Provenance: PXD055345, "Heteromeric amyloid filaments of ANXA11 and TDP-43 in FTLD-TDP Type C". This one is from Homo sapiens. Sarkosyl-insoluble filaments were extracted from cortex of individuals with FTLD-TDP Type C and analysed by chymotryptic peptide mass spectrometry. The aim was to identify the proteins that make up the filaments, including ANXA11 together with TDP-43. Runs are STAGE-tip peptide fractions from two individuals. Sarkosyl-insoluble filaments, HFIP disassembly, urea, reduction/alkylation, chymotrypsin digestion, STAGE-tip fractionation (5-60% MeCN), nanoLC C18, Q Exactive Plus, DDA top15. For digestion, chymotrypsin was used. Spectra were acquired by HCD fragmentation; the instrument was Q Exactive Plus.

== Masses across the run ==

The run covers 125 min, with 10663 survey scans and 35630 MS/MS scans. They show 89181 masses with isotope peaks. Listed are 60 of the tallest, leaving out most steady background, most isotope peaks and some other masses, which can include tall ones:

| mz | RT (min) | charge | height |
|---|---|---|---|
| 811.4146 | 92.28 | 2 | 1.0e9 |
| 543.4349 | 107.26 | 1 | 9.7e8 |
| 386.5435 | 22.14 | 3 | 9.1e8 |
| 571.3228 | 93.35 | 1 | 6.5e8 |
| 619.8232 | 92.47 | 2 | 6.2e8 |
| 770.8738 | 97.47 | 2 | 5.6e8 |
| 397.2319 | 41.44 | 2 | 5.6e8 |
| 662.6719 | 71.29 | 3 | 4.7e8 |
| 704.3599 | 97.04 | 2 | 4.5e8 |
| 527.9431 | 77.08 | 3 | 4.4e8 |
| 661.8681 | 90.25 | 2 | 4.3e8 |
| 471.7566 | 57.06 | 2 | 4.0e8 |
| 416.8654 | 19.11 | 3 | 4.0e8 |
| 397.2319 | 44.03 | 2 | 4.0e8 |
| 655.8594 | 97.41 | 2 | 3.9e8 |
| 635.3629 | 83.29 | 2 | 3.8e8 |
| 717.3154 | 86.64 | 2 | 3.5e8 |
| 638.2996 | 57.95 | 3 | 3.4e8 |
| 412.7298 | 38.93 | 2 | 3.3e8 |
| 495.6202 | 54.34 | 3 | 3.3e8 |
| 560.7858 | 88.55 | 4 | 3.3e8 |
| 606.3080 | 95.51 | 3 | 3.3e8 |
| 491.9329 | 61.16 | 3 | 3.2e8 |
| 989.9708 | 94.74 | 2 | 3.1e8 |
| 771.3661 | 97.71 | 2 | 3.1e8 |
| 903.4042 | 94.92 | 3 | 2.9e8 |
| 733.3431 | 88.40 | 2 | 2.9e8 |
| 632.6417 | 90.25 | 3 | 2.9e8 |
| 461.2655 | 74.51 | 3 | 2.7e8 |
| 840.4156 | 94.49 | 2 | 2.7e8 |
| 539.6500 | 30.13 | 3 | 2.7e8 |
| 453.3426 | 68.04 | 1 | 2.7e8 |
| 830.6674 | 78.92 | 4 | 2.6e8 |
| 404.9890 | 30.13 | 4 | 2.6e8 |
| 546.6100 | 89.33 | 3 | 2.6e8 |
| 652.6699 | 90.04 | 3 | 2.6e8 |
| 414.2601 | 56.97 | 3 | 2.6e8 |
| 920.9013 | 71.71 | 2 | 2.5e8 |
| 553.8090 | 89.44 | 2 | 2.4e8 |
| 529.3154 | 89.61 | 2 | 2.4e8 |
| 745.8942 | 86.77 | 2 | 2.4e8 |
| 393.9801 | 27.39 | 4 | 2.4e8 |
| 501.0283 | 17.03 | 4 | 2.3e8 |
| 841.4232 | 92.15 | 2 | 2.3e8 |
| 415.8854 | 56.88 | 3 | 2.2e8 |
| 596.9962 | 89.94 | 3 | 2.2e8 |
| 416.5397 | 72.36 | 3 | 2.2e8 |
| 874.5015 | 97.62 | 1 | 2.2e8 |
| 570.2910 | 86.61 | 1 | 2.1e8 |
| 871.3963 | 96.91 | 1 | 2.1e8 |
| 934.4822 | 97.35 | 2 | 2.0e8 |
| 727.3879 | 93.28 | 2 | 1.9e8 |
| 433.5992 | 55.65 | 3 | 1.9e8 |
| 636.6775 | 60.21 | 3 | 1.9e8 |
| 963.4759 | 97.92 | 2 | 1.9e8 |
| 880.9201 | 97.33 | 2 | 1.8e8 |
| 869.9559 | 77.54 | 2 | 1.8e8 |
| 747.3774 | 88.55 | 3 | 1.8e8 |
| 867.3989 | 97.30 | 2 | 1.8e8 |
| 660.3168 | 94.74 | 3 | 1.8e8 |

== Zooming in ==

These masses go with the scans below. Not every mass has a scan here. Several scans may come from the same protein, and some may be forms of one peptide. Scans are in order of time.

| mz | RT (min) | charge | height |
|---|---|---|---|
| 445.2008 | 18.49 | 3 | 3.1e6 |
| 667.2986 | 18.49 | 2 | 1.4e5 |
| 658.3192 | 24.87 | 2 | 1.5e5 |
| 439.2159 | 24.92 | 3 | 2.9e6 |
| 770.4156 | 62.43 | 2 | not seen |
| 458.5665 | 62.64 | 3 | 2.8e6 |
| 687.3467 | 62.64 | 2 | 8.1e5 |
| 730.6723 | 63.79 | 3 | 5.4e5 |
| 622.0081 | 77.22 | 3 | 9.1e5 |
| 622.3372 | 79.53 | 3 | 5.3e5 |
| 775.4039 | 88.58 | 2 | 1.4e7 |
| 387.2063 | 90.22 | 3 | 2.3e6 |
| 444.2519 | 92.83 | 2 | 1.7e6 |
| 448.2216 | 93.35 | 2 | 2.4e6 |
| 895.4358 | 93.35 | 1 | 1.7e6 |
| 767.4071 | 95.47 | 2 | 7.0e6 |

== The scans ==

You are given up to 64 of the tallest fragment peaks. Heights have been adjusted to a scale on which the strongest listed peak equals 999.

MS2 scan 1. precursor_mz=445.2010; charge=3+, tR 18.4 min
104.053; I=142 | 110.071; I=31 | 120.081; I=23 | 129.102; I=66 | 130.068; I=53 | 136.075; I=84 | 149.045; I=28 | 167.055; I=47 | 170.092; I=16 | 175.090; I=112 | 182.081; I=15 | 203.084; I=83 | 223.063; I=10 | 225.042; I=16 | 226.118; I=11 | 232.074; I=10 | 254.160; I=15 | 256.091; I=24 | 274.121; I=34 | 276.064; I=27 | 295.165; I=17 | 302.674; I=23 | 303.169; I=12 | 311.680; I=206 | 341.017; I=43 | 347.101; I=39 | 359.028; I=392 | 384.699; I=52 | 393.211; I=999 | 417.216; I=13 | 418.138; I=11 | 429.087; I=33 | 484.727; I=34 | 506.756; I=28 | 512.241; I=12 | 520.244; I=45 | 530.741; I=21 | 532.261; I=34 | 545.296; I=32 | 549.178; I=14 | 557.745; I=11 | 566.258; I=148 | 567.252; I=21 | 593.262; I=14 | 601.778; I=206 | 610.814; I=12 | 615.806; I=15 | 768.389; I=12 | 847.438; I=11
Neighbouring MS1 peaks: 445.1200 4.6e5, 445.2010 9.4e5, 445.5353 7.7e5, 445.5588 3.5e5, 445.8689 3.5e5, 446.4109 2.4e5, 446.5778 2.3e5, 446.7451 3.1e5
Rank 1: MAAC[Carbamidomethyl]DPRHGRY
Confidence in the match: 99%
Ions assigned: 104.05 (imm. M) | 110.07 (imm. H) | 136.08 (imm. Y) | 175.09 (a2+) | 182.08 (y1+) | 203.08 (b2+) | 232.07 (int(AC[Carbamidomethyl])) | 254.16 (int(PR)) | 274.12 (b3+) | 276.06 (int(C[Carbamidomethyl]D)) | 347.10 (int(AC[Carbamidomethyl]D)) | 384.70 (y6-NH3++) | 393.21 (y6++) | 418.14 (int(AAC[Carbamidomethyl]D)) | 530.74 (y8++) | 532.26 (y4+) | 549.18 (b5+) | 557.75 (y9-NH3++) | 566.26 (y9++) | 593.26 (y10-NH3++) | 601.78 (y10++) | 768.39 (y6-NH3+)

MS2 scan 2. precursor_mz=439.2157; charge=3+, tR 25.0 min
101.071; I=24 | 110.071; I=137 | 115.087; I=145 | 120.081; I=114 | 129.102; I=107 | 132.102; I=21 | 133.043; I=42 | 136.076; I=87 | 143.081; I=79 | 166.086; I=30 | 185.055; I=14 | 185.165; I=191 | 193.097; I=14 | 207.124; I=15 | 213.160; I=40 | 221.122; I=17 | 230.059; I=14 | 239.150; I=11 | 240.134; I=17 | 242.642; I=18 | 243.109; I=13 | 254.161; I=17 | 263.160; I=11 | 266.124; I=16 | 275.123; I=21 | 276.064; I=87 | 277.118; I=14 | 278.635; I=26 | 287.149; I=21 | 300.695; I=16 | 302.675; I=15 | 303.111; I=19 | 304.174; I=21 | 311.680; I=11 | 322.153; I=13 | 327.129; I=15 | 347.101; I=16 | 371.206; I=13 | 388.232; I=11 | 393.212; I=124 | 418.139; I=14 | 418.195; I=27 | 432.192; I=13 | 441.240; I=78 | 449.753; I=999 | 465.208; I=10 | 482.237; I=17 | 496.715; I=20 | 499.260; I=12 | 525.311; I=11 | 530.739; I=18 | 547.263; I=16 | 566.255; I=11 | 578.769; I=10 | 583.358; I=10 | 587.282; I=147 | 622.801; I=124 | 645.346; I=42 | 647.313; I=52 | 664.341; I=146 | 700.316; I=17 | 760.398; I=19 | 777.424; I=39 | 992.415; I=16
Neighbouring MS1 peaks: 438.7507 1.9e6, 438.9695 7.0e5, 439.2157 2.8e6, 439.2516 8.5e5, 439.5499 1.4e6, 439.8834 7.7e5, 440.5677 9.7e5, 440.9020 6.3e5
Rank 1: AAC[Carbamidomethyl]DPRHGRYL
Confidence in the match: 99%
Ions assigned: 110.07 (imm. H) | 115.09 (a2+) | 132.10 (y1+) | 133.04 (imm. C(cam)) | 136.08 (imm. Y) | 143.08 (b2+) | 254.16 (int(PR)) | 276.06 (int(C[Carbamidomethyl]D)) | 303.11 (b3+) | 347.10 (int(AC[Carbamidomethyl]D)) | 418.14 (b4+) | 441.24 (y7-NH3++) | 449.75 (y7++) | 578.77 (y9-NH3++) | 587.28 (y9++) | 622.80 (y10++) | 645.35 (y5+)

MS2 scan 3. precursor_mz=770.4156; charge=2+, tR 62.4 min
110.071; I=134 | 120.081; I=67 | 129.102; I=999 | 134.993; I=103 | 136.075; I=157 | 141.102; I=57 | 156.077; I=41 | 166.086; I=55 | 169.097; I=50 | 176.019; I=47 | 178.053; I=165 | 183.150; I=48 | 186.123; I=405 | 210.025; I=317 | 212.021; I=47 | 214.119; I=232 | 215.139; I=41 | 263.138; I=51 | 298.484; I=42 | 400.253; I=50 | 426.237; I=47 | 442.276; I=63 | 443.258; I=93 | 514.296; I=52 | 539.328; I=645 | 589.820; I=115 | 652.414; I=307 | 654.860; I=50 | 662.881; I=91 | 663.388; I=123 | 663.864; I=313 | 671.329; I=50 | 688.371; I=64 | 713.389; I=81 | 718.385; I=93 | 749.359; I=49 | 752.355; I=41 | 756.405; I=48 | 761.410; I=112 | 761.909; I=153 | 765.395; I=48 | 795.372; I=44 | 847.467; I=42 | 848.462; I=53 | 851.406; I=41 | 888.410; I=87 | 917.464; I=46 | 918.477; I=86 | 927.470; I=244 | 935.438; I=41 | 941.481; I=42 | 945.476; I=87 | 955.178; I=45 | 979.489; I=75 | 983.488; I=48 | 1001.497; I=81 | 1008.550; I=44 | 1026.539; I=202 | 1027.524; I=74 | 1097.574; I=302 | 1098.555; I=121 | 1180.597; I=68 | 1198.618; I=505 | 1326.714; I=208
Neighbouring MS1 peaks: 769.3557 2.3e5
Rank 1: NVKTAVC[Carbamidomethyl]DIPPRGL
Confidence in the match: 99%
Ions assigned: 186.12 (a2+) | 214.12 (b2+) | 400.25 (int(VKTA)) | 426.24 (b4-NH3+) | 442.28 (y4+) | 443.26 (b4+) | 514.30 (b5+) | 539.33 (y5+) | 652.41 (y6+) | 654.86 (y12-H2O++) | 663.86 (y12++) | 713.39 (y13++) | 761.41 (precursor-H2O++) | 761.91 (precursor-NH3++) | 888.41 (b8+) | 927.47 (y8+) | 983.49 (b9-H2O+) | 1001.50 (b9+) | 1026.54 (y9+) | 1097.57 (y10+) | 1098.56 (b10+) | 1180.60 (y11-H2O+) | 1198.62 (y11+) | 1326.71 (y12+)

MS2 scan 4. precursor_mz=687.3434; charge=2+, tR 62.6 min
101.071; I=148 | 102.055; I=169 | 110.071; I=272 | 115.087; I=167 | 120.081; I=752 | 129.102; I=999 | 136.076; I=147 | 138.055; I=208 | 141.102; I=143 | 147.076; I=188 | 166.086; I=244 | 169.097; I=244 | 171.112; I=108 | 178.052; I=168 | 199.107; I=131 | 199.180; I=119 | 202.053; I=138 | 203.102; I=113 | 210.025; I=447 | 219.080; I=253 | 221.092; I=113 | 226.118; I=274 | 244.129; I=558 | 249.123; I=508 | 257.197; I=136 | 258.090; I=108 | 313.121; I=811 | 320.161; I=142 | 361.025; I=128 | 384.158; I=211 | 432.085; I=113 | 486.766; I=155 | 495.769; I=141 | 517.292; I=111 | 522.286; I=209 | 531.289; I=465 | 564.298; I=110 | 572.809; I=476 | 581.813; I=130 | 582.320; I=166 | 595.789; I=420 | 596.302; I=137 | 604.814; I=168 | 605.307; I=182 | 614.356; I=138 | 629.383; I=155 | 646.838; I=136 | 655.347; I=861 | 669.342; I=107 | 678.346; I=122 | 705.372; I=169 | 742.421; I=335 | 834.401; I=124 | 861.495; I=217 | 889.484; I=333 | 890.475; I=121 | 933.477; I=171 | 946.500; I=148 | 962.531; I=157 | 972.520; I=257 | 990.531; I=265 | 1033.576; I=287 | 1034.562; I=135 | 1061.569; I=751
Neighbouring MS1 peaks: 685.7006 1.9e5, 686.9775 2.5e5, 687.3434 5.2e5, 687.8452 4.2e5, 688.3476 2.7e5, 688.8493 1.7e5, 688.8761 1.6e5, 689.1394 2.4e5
Rank 1: KRISEQFTAM[Oxidation]F
Confidence in the match: 90%
Ions assigned: 101.07 (imm. Q) | 102.06 (imm. E) | 120.08 (imm. F) | 166.09 (y1+) | 249.12 (y2-CH4SO+) | 313.12 (y2+) | 320.16 (y3-CH4SO+) | 384.16 (y3+) | 486.77 (b8-H2O++) | 495.77 (b8++) | 522.29 (b9-H2O++) | 531.29 (b9++) | 614.36 (b5+) | 655.35 (precursor-CH4SO++) | 678.35 (precursor-H2O++) | 742.42 (b6+) | 861.50 (a7+) | 889.48 (b7+) | 972.52 (b8-H2O+) | 990.53 (b8+) | 1033.58 (a9+) | 1061.57 (b9+)

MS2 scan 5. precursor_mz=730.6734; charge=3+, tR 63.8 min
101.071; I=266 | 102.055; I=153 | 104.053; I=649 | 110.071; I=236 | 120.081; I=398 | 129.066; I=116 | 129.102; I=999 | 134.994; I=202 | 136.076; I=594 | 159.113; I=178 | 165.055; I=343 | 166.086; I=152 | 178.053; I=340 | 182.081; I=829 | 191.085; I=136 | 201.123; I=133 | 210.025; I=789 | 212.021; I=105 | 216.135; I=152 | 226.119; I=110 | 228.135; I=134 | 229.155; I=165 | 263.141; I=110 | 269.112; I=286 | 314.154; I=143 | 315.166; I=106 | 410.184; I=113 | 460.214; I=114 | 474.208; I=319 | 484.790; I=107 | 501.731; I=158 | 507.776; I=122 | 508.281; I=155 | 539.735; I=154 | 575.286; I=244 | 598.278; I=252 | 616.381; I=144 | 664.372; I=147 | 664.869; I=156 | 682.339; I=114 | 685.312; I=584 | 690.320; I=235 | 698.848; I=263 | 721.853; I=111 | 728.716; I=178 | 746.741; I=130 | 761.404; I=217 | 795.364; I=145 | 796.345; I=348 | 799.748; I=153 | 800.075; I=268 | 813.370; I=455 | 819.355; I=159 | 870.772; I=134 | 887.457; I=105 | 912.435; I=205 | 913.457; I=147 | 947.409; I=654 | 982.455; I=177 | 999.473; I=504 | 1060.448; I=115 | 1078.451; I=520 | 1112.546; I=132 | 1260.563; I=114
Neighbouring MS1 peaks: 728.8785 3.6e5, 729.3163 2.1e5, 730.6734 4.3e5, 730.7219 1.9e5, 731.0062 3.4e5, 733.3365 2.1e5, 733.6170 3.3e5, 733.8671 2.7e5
Rank 1: SMKEVDEQMLSVQSKNSSY
Confidence in the match: 99%
Ions assigned: 101.07 (imm. Q) | 102.06 (imm. E) | 104.05 (imm. M) | 136.08 (imm. Y) | 182.08 (y1+) | 191.09 (a2+) | 201.12 (int(LS)) | 216.14 (int(SK)) | 228.14 (int(VQ)) | 269.11 (y2+) | 315.17 (int(SVQ)) | 410.18 (b7++) | 474.21 (b8++) | 539.74 (b9++) | 575.29 (b5+) | 598.28 (y5+) | 685.31 (y6+) | 690.32 (b6+) | 795.36 (y7-H2O+) | 796.35 (y7-NH3+) | 813.37 (y7+) | 819.36 (b7+) | 912.44 (y8+) | 947.41 (b8+) | 982.46 (y9-NH3+) | 999.47 (y9+) | 1060.45 (b9-H2O+) | 1078.45 (b9+) | 1112.55 (y10+) | 1260.56 (b11-H2O+)

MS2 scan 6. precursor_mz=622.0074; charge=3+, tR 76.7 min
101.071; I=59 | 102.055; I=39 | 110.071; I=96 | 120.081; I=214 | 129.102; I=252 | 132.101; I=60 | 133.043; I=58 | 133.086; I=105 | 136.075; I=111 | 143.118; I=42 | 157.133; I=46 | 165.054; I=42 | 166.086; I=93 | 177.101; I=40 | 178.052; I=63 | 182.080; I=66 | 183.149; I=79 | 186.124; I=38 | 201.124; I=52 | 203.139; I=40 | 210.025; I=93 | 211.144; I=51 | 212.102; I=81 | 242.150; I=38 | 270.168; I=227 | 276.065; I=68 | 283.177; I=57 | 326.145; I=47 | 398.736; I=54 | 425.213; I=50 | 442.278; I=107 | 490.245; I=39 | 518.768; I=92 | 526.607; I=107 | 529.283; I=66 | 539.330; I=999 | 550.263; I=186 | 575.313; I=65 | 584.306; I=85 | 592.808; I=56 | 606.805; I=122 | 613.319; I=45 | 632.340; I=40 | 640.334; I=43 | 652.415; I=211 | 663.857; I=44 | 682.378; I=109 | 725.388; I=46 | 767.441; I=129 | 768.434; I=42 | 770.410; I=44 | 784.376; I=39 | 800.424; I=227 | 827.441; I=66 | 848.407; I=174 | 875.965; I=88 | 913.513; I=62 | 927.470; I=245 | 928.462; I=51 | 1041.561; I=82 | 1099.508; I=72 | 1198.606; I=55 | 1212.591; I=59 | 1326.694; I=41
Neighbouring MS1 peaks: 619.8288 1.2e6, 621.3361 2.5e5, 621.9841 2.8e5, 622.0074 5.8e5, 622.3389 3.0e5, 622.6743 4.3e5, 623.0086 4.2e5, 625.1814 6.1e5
Rank 1: IPNNVKTAVC[Carbamidomethyl]DIPPRGL
Confidence in the match: 50%
Other candidates: LPNNVKTAVC[Carbamidomethyl]DIPPRGL 50%
I/L variants: identical fragment masses.
Ions assigned for the leading candidate: 132.10 (y1+) | 133.04 (imm. C(cam)) | 183.15 (a2+) | 211.14 (b2+) | 212.10 (int(PN)) | 270.17 (y5++) | 276.07 (int(C[Carbamidomethyl]D)) | 326.15 (int(PNN)) | 425.21 (int(PNNV)) | 442.28 (y4+) | 539.33 (y5+) | 606.81 (b11++) | 652.42 (y6+) | 663.86 (y12++) | 767.44 (b7+) | 770.41 (y14++) | 827.44 (y15++) | 875.97 (y16++) | 927.47 (y8+) | 1198.61 (y11+) | 1212.59 (b11+)

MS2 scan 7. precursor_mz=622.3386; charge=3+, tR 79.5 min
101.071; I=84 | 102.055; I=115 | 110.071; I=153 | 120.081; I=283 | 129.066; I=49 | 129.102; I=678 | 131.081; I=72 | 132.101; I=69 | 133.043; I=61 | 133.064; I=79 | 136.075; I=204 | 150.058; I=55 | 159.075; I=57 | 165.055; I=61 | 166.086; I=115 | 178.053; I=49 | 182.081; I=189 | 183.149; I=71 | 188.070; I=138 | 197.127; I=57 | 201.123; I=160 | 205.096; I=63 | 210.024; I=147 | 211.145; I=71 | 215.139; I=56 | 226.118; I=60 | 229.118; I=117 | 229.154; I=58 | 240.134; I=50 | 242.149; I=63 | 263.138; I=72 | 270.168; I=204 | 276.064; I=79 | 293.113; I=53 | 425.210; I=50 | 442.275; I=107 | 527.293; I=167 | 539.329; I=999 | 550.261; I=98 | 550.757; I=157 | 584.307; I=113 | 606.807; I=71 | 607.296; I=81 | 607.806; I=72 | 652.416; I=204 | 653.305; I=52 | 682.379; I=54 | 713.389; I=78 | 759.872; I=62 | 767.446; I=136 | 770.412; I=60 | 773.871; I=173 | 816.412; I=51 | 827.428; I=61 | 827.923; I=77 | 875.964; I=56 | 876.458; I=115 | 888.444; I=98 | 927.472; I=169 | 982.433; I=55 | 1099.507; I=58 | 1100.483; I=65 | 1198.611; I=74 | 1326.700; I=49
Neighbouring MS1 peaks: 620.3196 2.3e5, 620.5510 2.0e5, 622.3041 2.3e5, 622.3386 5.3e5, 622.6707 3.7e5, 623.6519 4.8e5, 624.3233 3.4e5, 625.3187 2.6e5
Rank 1: IPN[Deamidated]NVKTAVC[Carbamidomethyl]DIPPRGL
Confidence in the match: 40%
Other candidates: LPN[Deamidated]NVKTAVC[Carbamidomethyl]DIPPRGL 40%; IPNNVKTAVC[Carbamidomethyl]DIPPRGL picked at isotope +1 15%; IPNN[Deamidated]VKTAVC[Carbamidomethyl]DIPPRGL 5%
Ions assigned for the leading candidate: 132.10 (y1+) | 133.04 (imm. C(cam)) | 183.15 (a2+) | 211.15 (b2+) | 270.17 (y5++) | 442.28 (y4+) | 539.33 (y5+) | 607.30 (b11++) | 652.42 (y6+) | 713.39 (y13++) | 767.45 (y7+) | 770.41 (y14++) | 827.92 (y15++) | 876.46 (y16++) | 927.47 (y8+) | 1198.61 (y11+) | 1326.70 (y12+)

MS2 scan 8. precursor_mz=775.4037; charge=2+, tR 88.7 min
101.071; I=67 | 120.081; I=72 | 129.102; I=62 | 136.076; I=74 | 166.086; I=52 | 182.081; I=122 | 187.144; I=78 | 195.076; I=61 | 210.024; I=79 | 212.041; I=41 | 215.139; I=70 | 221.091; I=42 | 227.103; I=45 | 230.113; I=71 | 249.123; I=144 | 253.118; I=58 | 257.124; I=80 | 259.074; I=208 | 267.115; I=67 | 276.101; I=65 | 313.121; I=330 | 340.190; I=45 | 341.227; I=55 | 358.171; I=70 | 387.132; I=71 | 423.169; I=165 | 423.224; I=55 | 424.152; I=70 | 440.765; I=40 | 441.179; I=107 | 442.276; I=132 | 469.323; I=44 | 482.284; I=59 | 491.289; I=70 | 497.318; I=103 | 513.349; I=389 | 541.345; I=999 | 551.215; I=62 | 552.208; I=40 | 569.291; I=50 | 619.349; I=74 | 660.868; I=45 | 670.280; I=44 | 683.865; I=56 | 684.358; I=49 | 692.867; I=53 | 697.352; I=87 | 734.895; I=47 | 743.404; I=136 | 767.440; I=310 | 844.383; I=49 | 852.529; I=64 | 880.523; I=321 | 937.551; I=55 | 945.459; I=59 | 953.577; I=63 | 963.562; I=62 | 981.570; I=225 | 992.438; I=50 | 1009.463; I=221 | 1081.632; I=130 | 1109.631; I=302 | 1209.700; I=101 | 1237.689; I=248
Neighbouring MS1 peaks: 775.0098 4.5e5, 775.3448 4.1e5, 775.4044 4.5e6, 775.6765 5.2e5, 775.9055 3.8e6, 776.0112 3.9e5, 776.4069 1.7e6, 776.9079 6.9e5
Rank 1: RALTVPELTQQM[Oxidation]F
Confidence in the match: 99%
Ions assigned: 101.07 (imm. Q) | 120.08 (imm. F) | 166.09 (y1+) | 187.14 (int(LT-CO)) | 215.14 (int(LT)) | 227.10 (int(PE)) | 230.11 (int(TQ)) | 249.12 (y2-CH4SO+) | 257.12 (int(QQ)) | 276.10 (int(QM[Oxidation])) | 313.12 (y2+) | 341.23 (b3+) | 358.17 (int(TQQ)) | 423.17 (y3-H2O+) | 424.15 (y3-NH3+) | 440.77 (b8++) | 441.18 (y3+) | 442.28 (b4+) | 482.28 (b9-H2O++) | 491.29 (b9++) | 513.35 (a5+) | 541.35 (b5+) | 552.21 (y4-NH3+) | 569.29 (int(PELTQ)) | 619.35 (b11++) | 670.28 (y5+) | 683.87 (b12-H2O++) | 684.36 (b12-NH3++) | 692.87 (b12++) | 697.35 (int(PELTQQ)) | 743.40 (precursor-CH4SO++) | 767.44 (b7+) | 852.53 (a8+) | 880.52 (b8+) | 945.46 (y8-CH4SO+) | 953.58 (a9+) | 963.56 (b9-H2O+) | 981.57 (b9+) | 992.44 (y8-NH3+) | 1009.46 (y8+) | 1081.63 (a10+) | 1109.63 (b10+) | 1209.70 (a11+) | 1237.69 (b11+)

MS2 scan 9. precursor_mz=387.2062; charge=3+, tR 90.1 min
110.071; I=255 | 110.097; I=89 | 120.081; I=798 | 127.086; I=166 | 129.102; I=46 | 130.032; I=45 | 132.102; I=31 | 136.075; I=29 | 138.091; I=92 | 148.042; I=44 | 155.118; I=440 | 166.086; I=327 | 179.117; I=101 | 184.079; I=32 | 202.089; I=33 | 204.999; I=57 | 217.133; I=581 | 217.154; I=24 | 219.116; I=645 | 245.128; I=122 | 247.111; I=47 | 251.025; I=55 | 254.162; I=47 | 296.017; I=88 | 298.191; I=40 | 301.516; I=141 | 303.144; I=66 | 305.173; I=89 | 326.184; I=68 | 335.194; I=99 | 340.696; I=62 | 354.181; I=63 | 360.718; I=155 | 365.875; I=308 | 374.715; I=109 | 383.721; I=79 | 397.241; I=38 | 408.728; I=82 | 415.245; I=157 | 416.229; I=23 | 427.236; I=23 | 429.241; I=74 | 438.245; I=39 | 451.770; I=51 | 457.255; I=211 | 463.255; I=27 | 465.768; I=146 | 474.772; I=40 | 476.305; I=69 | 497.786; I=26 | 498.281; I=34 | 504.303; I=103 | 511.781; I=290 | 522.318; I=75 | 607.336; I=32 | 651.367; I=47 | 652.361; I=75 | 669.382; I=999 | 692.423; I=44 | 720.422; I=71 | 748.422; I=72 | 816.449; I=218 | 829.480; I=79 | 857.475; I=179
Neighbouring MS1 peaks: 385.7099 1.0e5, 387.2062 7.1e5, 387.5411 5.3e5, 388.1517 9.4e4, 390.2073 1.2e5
Rank 1: M[Oxidation]VPFPRLHF
Confidence in the match: 99%
Ions assigned: 110.07 (imm. H) | 120.08 (imm. F) | 166.09 (y1+) | 217.13 (int(PF-CO)) | 219.12 (a2+) | 245.13 (int(PF)) | 247.11 (b2+) | 254.16 (int(PR)) | 303.14 (y2+) | 305.17 (y7+++) | 335.19 (y5++) | 365.88 (precursor-CH4SO+++) | 408.73 (y6++) | 416.23 (y3+) | 427.24 (b4-CH4SO+) | 429.24 (b7++) | 457.26 (y7++) | 498.28 (y8-NH3++) | 504.30 (int(PRLH)) | 652.36 (y5-NH3+) | 669.38 (y5+) | 748.42 (int(PFPRLH)) | 816.45 (y6+) | 857.48 (b7+)

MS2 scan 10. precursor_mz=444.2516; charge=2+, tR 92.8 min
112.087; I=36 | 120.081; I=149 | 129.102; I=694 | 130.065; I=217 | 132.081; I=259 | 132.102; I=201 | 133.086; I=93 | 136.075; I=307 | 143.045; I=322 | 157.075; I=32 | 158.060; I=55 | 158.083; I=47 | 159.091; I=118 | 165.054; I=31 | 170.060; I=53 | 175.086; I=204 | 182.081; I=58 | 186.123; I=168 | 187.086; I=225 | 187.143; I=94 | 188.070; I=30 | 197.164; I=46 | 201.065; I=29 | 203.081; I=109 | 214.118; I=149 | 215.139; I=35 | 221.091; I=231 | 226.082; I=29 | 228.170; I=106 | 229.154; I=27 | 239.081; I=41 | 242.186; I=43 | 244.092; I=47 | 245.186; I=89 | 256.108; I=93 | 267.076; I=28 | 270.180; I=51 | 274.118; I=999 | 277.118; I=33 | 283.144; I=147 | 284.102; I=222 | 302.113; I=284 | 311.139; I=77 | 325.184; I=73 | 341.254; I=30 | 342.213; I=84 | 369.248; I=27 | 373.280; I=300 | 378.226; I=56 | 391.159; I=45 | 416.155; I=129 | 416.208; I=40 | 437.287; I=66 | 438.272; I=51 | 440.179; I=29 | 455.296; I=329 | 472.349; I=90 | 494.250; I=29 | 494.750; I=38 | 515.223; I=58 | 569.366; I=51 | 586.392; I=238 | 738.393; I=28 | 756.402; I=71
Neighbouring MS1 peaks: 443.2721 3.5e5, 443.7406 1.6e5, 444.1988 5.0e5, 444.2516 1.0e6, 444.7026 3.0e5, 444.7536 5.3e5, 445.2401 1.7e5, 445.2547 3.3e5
Rank 1: DWNVKLL
Confidence in the match: 95%
Ions assigned: 132.10 (y1+) | 159.09 (imm. W) | 245.19 (y2+) | 274.12 (a2+) | 284.10 (b2-H2O+) | 302.11 (b2+) | 341.25 (int(VKL)) | 342.21 (int(NVK)) | 373.28 (y3+) | 378.23 (y6-NH3++) | 416.16 (b3+) | 455.30 (int(NVKL)) | 472.35 (y4+) | 515.22 (b4+) | 569.37 (y5-NH3+) | 586.39 (y5+) | 738.39 (b6-H2O+) | 756.40 (b6+)

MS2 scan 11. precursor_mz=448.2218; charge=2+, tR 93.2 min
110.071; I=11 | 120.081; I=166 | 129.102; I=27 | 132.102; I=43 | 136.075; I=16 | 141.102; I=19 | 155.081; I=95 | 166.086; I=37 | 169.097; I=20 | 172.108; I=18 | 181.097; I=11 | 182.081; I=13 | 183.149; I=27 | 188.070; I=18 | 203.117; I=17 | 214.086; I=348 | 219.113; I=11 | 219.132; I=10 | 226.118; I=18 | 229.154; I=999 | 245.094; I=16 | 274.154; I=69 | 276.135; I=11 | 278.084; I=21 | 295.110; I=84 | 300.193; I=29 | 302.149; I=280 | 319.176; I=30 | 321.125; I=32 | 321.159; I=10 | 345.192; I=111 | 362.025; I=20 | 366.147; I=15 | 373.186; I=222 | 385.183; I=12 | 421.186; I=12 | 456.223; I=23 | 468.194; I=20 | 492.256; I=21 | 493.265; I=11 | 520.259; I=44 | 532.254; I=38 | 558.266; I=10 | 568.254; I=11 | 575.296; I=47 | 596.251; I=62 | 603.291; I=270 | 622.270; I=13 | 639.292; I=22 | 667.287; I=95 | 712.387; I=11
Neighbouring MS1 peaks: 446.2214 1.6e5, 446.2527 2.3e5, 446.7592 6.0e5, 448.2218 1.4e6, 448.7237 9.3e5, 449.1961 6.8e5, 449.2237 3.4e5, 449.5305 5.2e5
Rank 1: FM[Oxidation]PGFAPL
Confidence in the match: 95%
Ions assigned: 120.08 (imm. F) | 132.10 (y1+) | 141.10 (int(AP-CO)) | 155.08 (int(PG)) | 169.10 (int(AP)) | 219.11 (int(FA)) | 229.15 (y2+) | 245.09 (int(M[Oxidation]P)) | 276.14 (int(GFA)) | 295.11 (b2+) | 300.19 (y3+) | 302.15 (int(PGF)) | 373.19 (int(PGFA)) | 385.18 (b4-CH4SO+) | 532.25 (b5-CH4SO+) | 568.25 (a5+) | 596.25 (b5+) | 603.29 (b6-CH4SO+) | 639.29 (a6+) | 667.29 (b6+)

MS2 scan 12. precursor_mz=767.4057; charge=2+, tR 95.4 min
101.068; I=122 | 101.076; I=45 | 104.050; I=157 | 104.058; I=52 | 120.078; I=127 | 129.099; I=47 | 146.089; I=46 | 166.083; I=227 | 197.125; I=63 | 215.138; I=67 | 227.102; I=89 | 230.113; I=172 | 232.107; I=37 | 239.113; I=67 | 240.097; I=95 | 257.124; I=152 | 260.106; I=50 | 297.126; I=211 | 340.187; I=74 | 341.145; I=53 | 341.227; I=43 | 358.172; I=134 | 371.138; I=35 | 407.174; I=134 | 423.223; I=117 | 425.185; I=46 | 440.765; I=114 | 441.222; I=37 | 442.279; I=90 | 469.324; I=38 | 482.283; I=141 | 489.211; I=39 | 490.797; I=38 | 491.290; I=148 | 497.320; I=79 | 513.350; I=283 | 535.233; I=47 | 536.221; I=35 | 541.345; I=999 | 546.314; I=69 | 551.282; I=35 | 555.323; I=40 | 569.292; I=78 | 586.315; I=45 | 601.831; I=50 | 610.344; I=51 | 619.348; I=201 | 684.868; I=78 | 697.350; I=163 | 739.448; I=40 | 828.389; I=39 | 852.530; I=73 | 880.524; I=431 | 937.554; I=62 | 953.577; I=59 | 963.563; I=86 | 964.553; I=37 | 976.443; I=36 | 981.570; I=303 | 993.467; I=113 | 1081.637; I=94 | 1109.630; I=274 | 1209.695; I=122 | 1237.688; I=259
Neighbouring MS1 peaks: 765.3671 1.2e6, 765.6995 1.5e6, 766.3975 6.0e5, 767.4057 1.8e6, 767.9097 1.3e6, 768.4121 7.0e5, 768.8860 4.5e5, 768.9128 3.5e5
Relative to scan 8, this peptide measures about 16.00 Da lighter. Shared peaks include scan 8's b5+, b8+, b8++, b9+, b9++, b10+, b11+ and b11++. Shifted by that mass, divided by the ion's charge: scan 8's b12++ to 684.87, y2+ to 297.13, y3+ to 425.19, y8+ to 993.47.
Rank 1: RALTVPELTQQMF
Confidence in the match: 99%
Ions assigned: 215.14 (int(LT)) | 227.10 (int(PE)) | 230.11 (int(TQ)) | 257.12 (int(QQ)) | 260.11 (int(QM)) | 297.13 (y2+) | 340.19 (int(PEL)) | 341.23 (b3+) | 358.17 (int(TQQ)) | 407.17 (y3-H2O+) | 425.19 (y3+) | 440.77 (b8++) | 442.28 (b4+) | 482.28 (b9-H2O++) | 489.21 (int(TQQM)) | 491.29 (b9++) | 513.35 (a5+) | 535.23 (y4-H2O+) | 536.22 (y4-NH3+) | 541.35 (b5+) | 546.31 (b10-H2O++) | 555.32 (b10++) | 569.29 (int(PELTQ)) | 610.34 (b11-H2O++) | 619.35 (b11++) | 684.87 (b12++) | 697.35 (int(PELTQQ)) | 852.53 (a8+) | 880.52 (b8+) | 953.58 (a9+) | 963.56 (b9-H2O+) | 964.55 (b9-NH3+) | 976.44 (y8-NH3+) | 981.57 (b9+) | 993.47 (y8+) | 1081.64 (a10+) | 1109.63 (b10+) | 1209.70 (a11+) | 1237.69 (b11+)

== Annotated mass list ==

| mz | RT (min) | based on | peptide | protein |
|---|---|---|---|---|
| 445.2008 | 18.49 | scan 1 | MAAC[Carbamidomethyl]DPRHGRY | TUBB4A (or a close relative) |
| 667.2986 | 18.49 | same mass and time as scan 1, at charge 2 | MAAC[Carbamidomethyl]DPRHGRY | TUBB4A (or a close relative) |
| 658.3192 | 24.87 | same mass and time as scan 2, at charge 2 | AAC[Carbamidomethyl]DPRHGRYL | TUBB4A (or a close relative) |
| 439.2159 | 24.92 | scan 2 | AAC[Carbamidomethyl]DPRHGRYL | TUBB4A (or a close relative) |
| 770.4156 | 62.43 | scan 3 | NVKTAVC[Carbamidomethyl]DIPPRGL | TUBB4A (or a close relative) |
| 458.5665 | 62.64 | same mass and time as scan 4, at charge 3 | KRISEQFTAM[Oxidation]F | TUBB4A (or a close relative) |
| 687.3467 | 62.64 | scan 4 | KRISEQFTAM[Oxidation]F | TUBB4A (or a close relative) |
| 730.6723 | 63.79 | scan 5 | SMKEVDEQMLSVQSKNSSY | TUBB4A |
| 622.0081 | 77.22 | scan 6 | IPNNVKTAVC[Carbamidomethyl]DIPPRGL (I or L uncertain) | TUBB4A (or a close relative) |
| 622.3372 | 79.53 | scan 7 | IPN[Deamidated]NVKTAVC[Carbamidomethyl]DIPPRGL (modification uncertain) | TUBB4A (or a close relative) |
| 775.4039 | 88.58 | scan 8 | RALTVPELTQQM[Oxidation]F | TUBB4A (or a close relative) |
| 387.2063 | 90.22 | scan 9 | M[Oxidation]VPFPRLHF | TUBB4A (or a close relative) |
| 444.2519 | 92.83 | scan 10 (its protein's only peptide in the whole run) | DWNVKLL | UBE2Q1 (rests on one peptide) |
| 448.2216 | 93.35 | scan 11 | FM[Oxidation]PGFAPL | TUBB4A (or a close relative) |
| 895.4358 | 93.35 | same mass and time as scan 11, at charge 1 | FM[Oxidation]PGFAPL | TUBB4A (or a close relative) |
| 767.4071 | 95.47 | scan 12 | RALTVPELTQQMF | TUBB4A (or a close relative) |

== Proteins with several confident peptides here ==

- Scans 1, 2, 3, 4, 5, 6, 7, 8, 9, 11 and 12: 9 peptides of Tubulin beta-4A chain (TUBB4A, P04350). These scans cover residues 257-273, 282-294, 300-311, 322-340, 345-361 and 379-389 of its 444 residues. 8 of the peptides could also come from a close relative.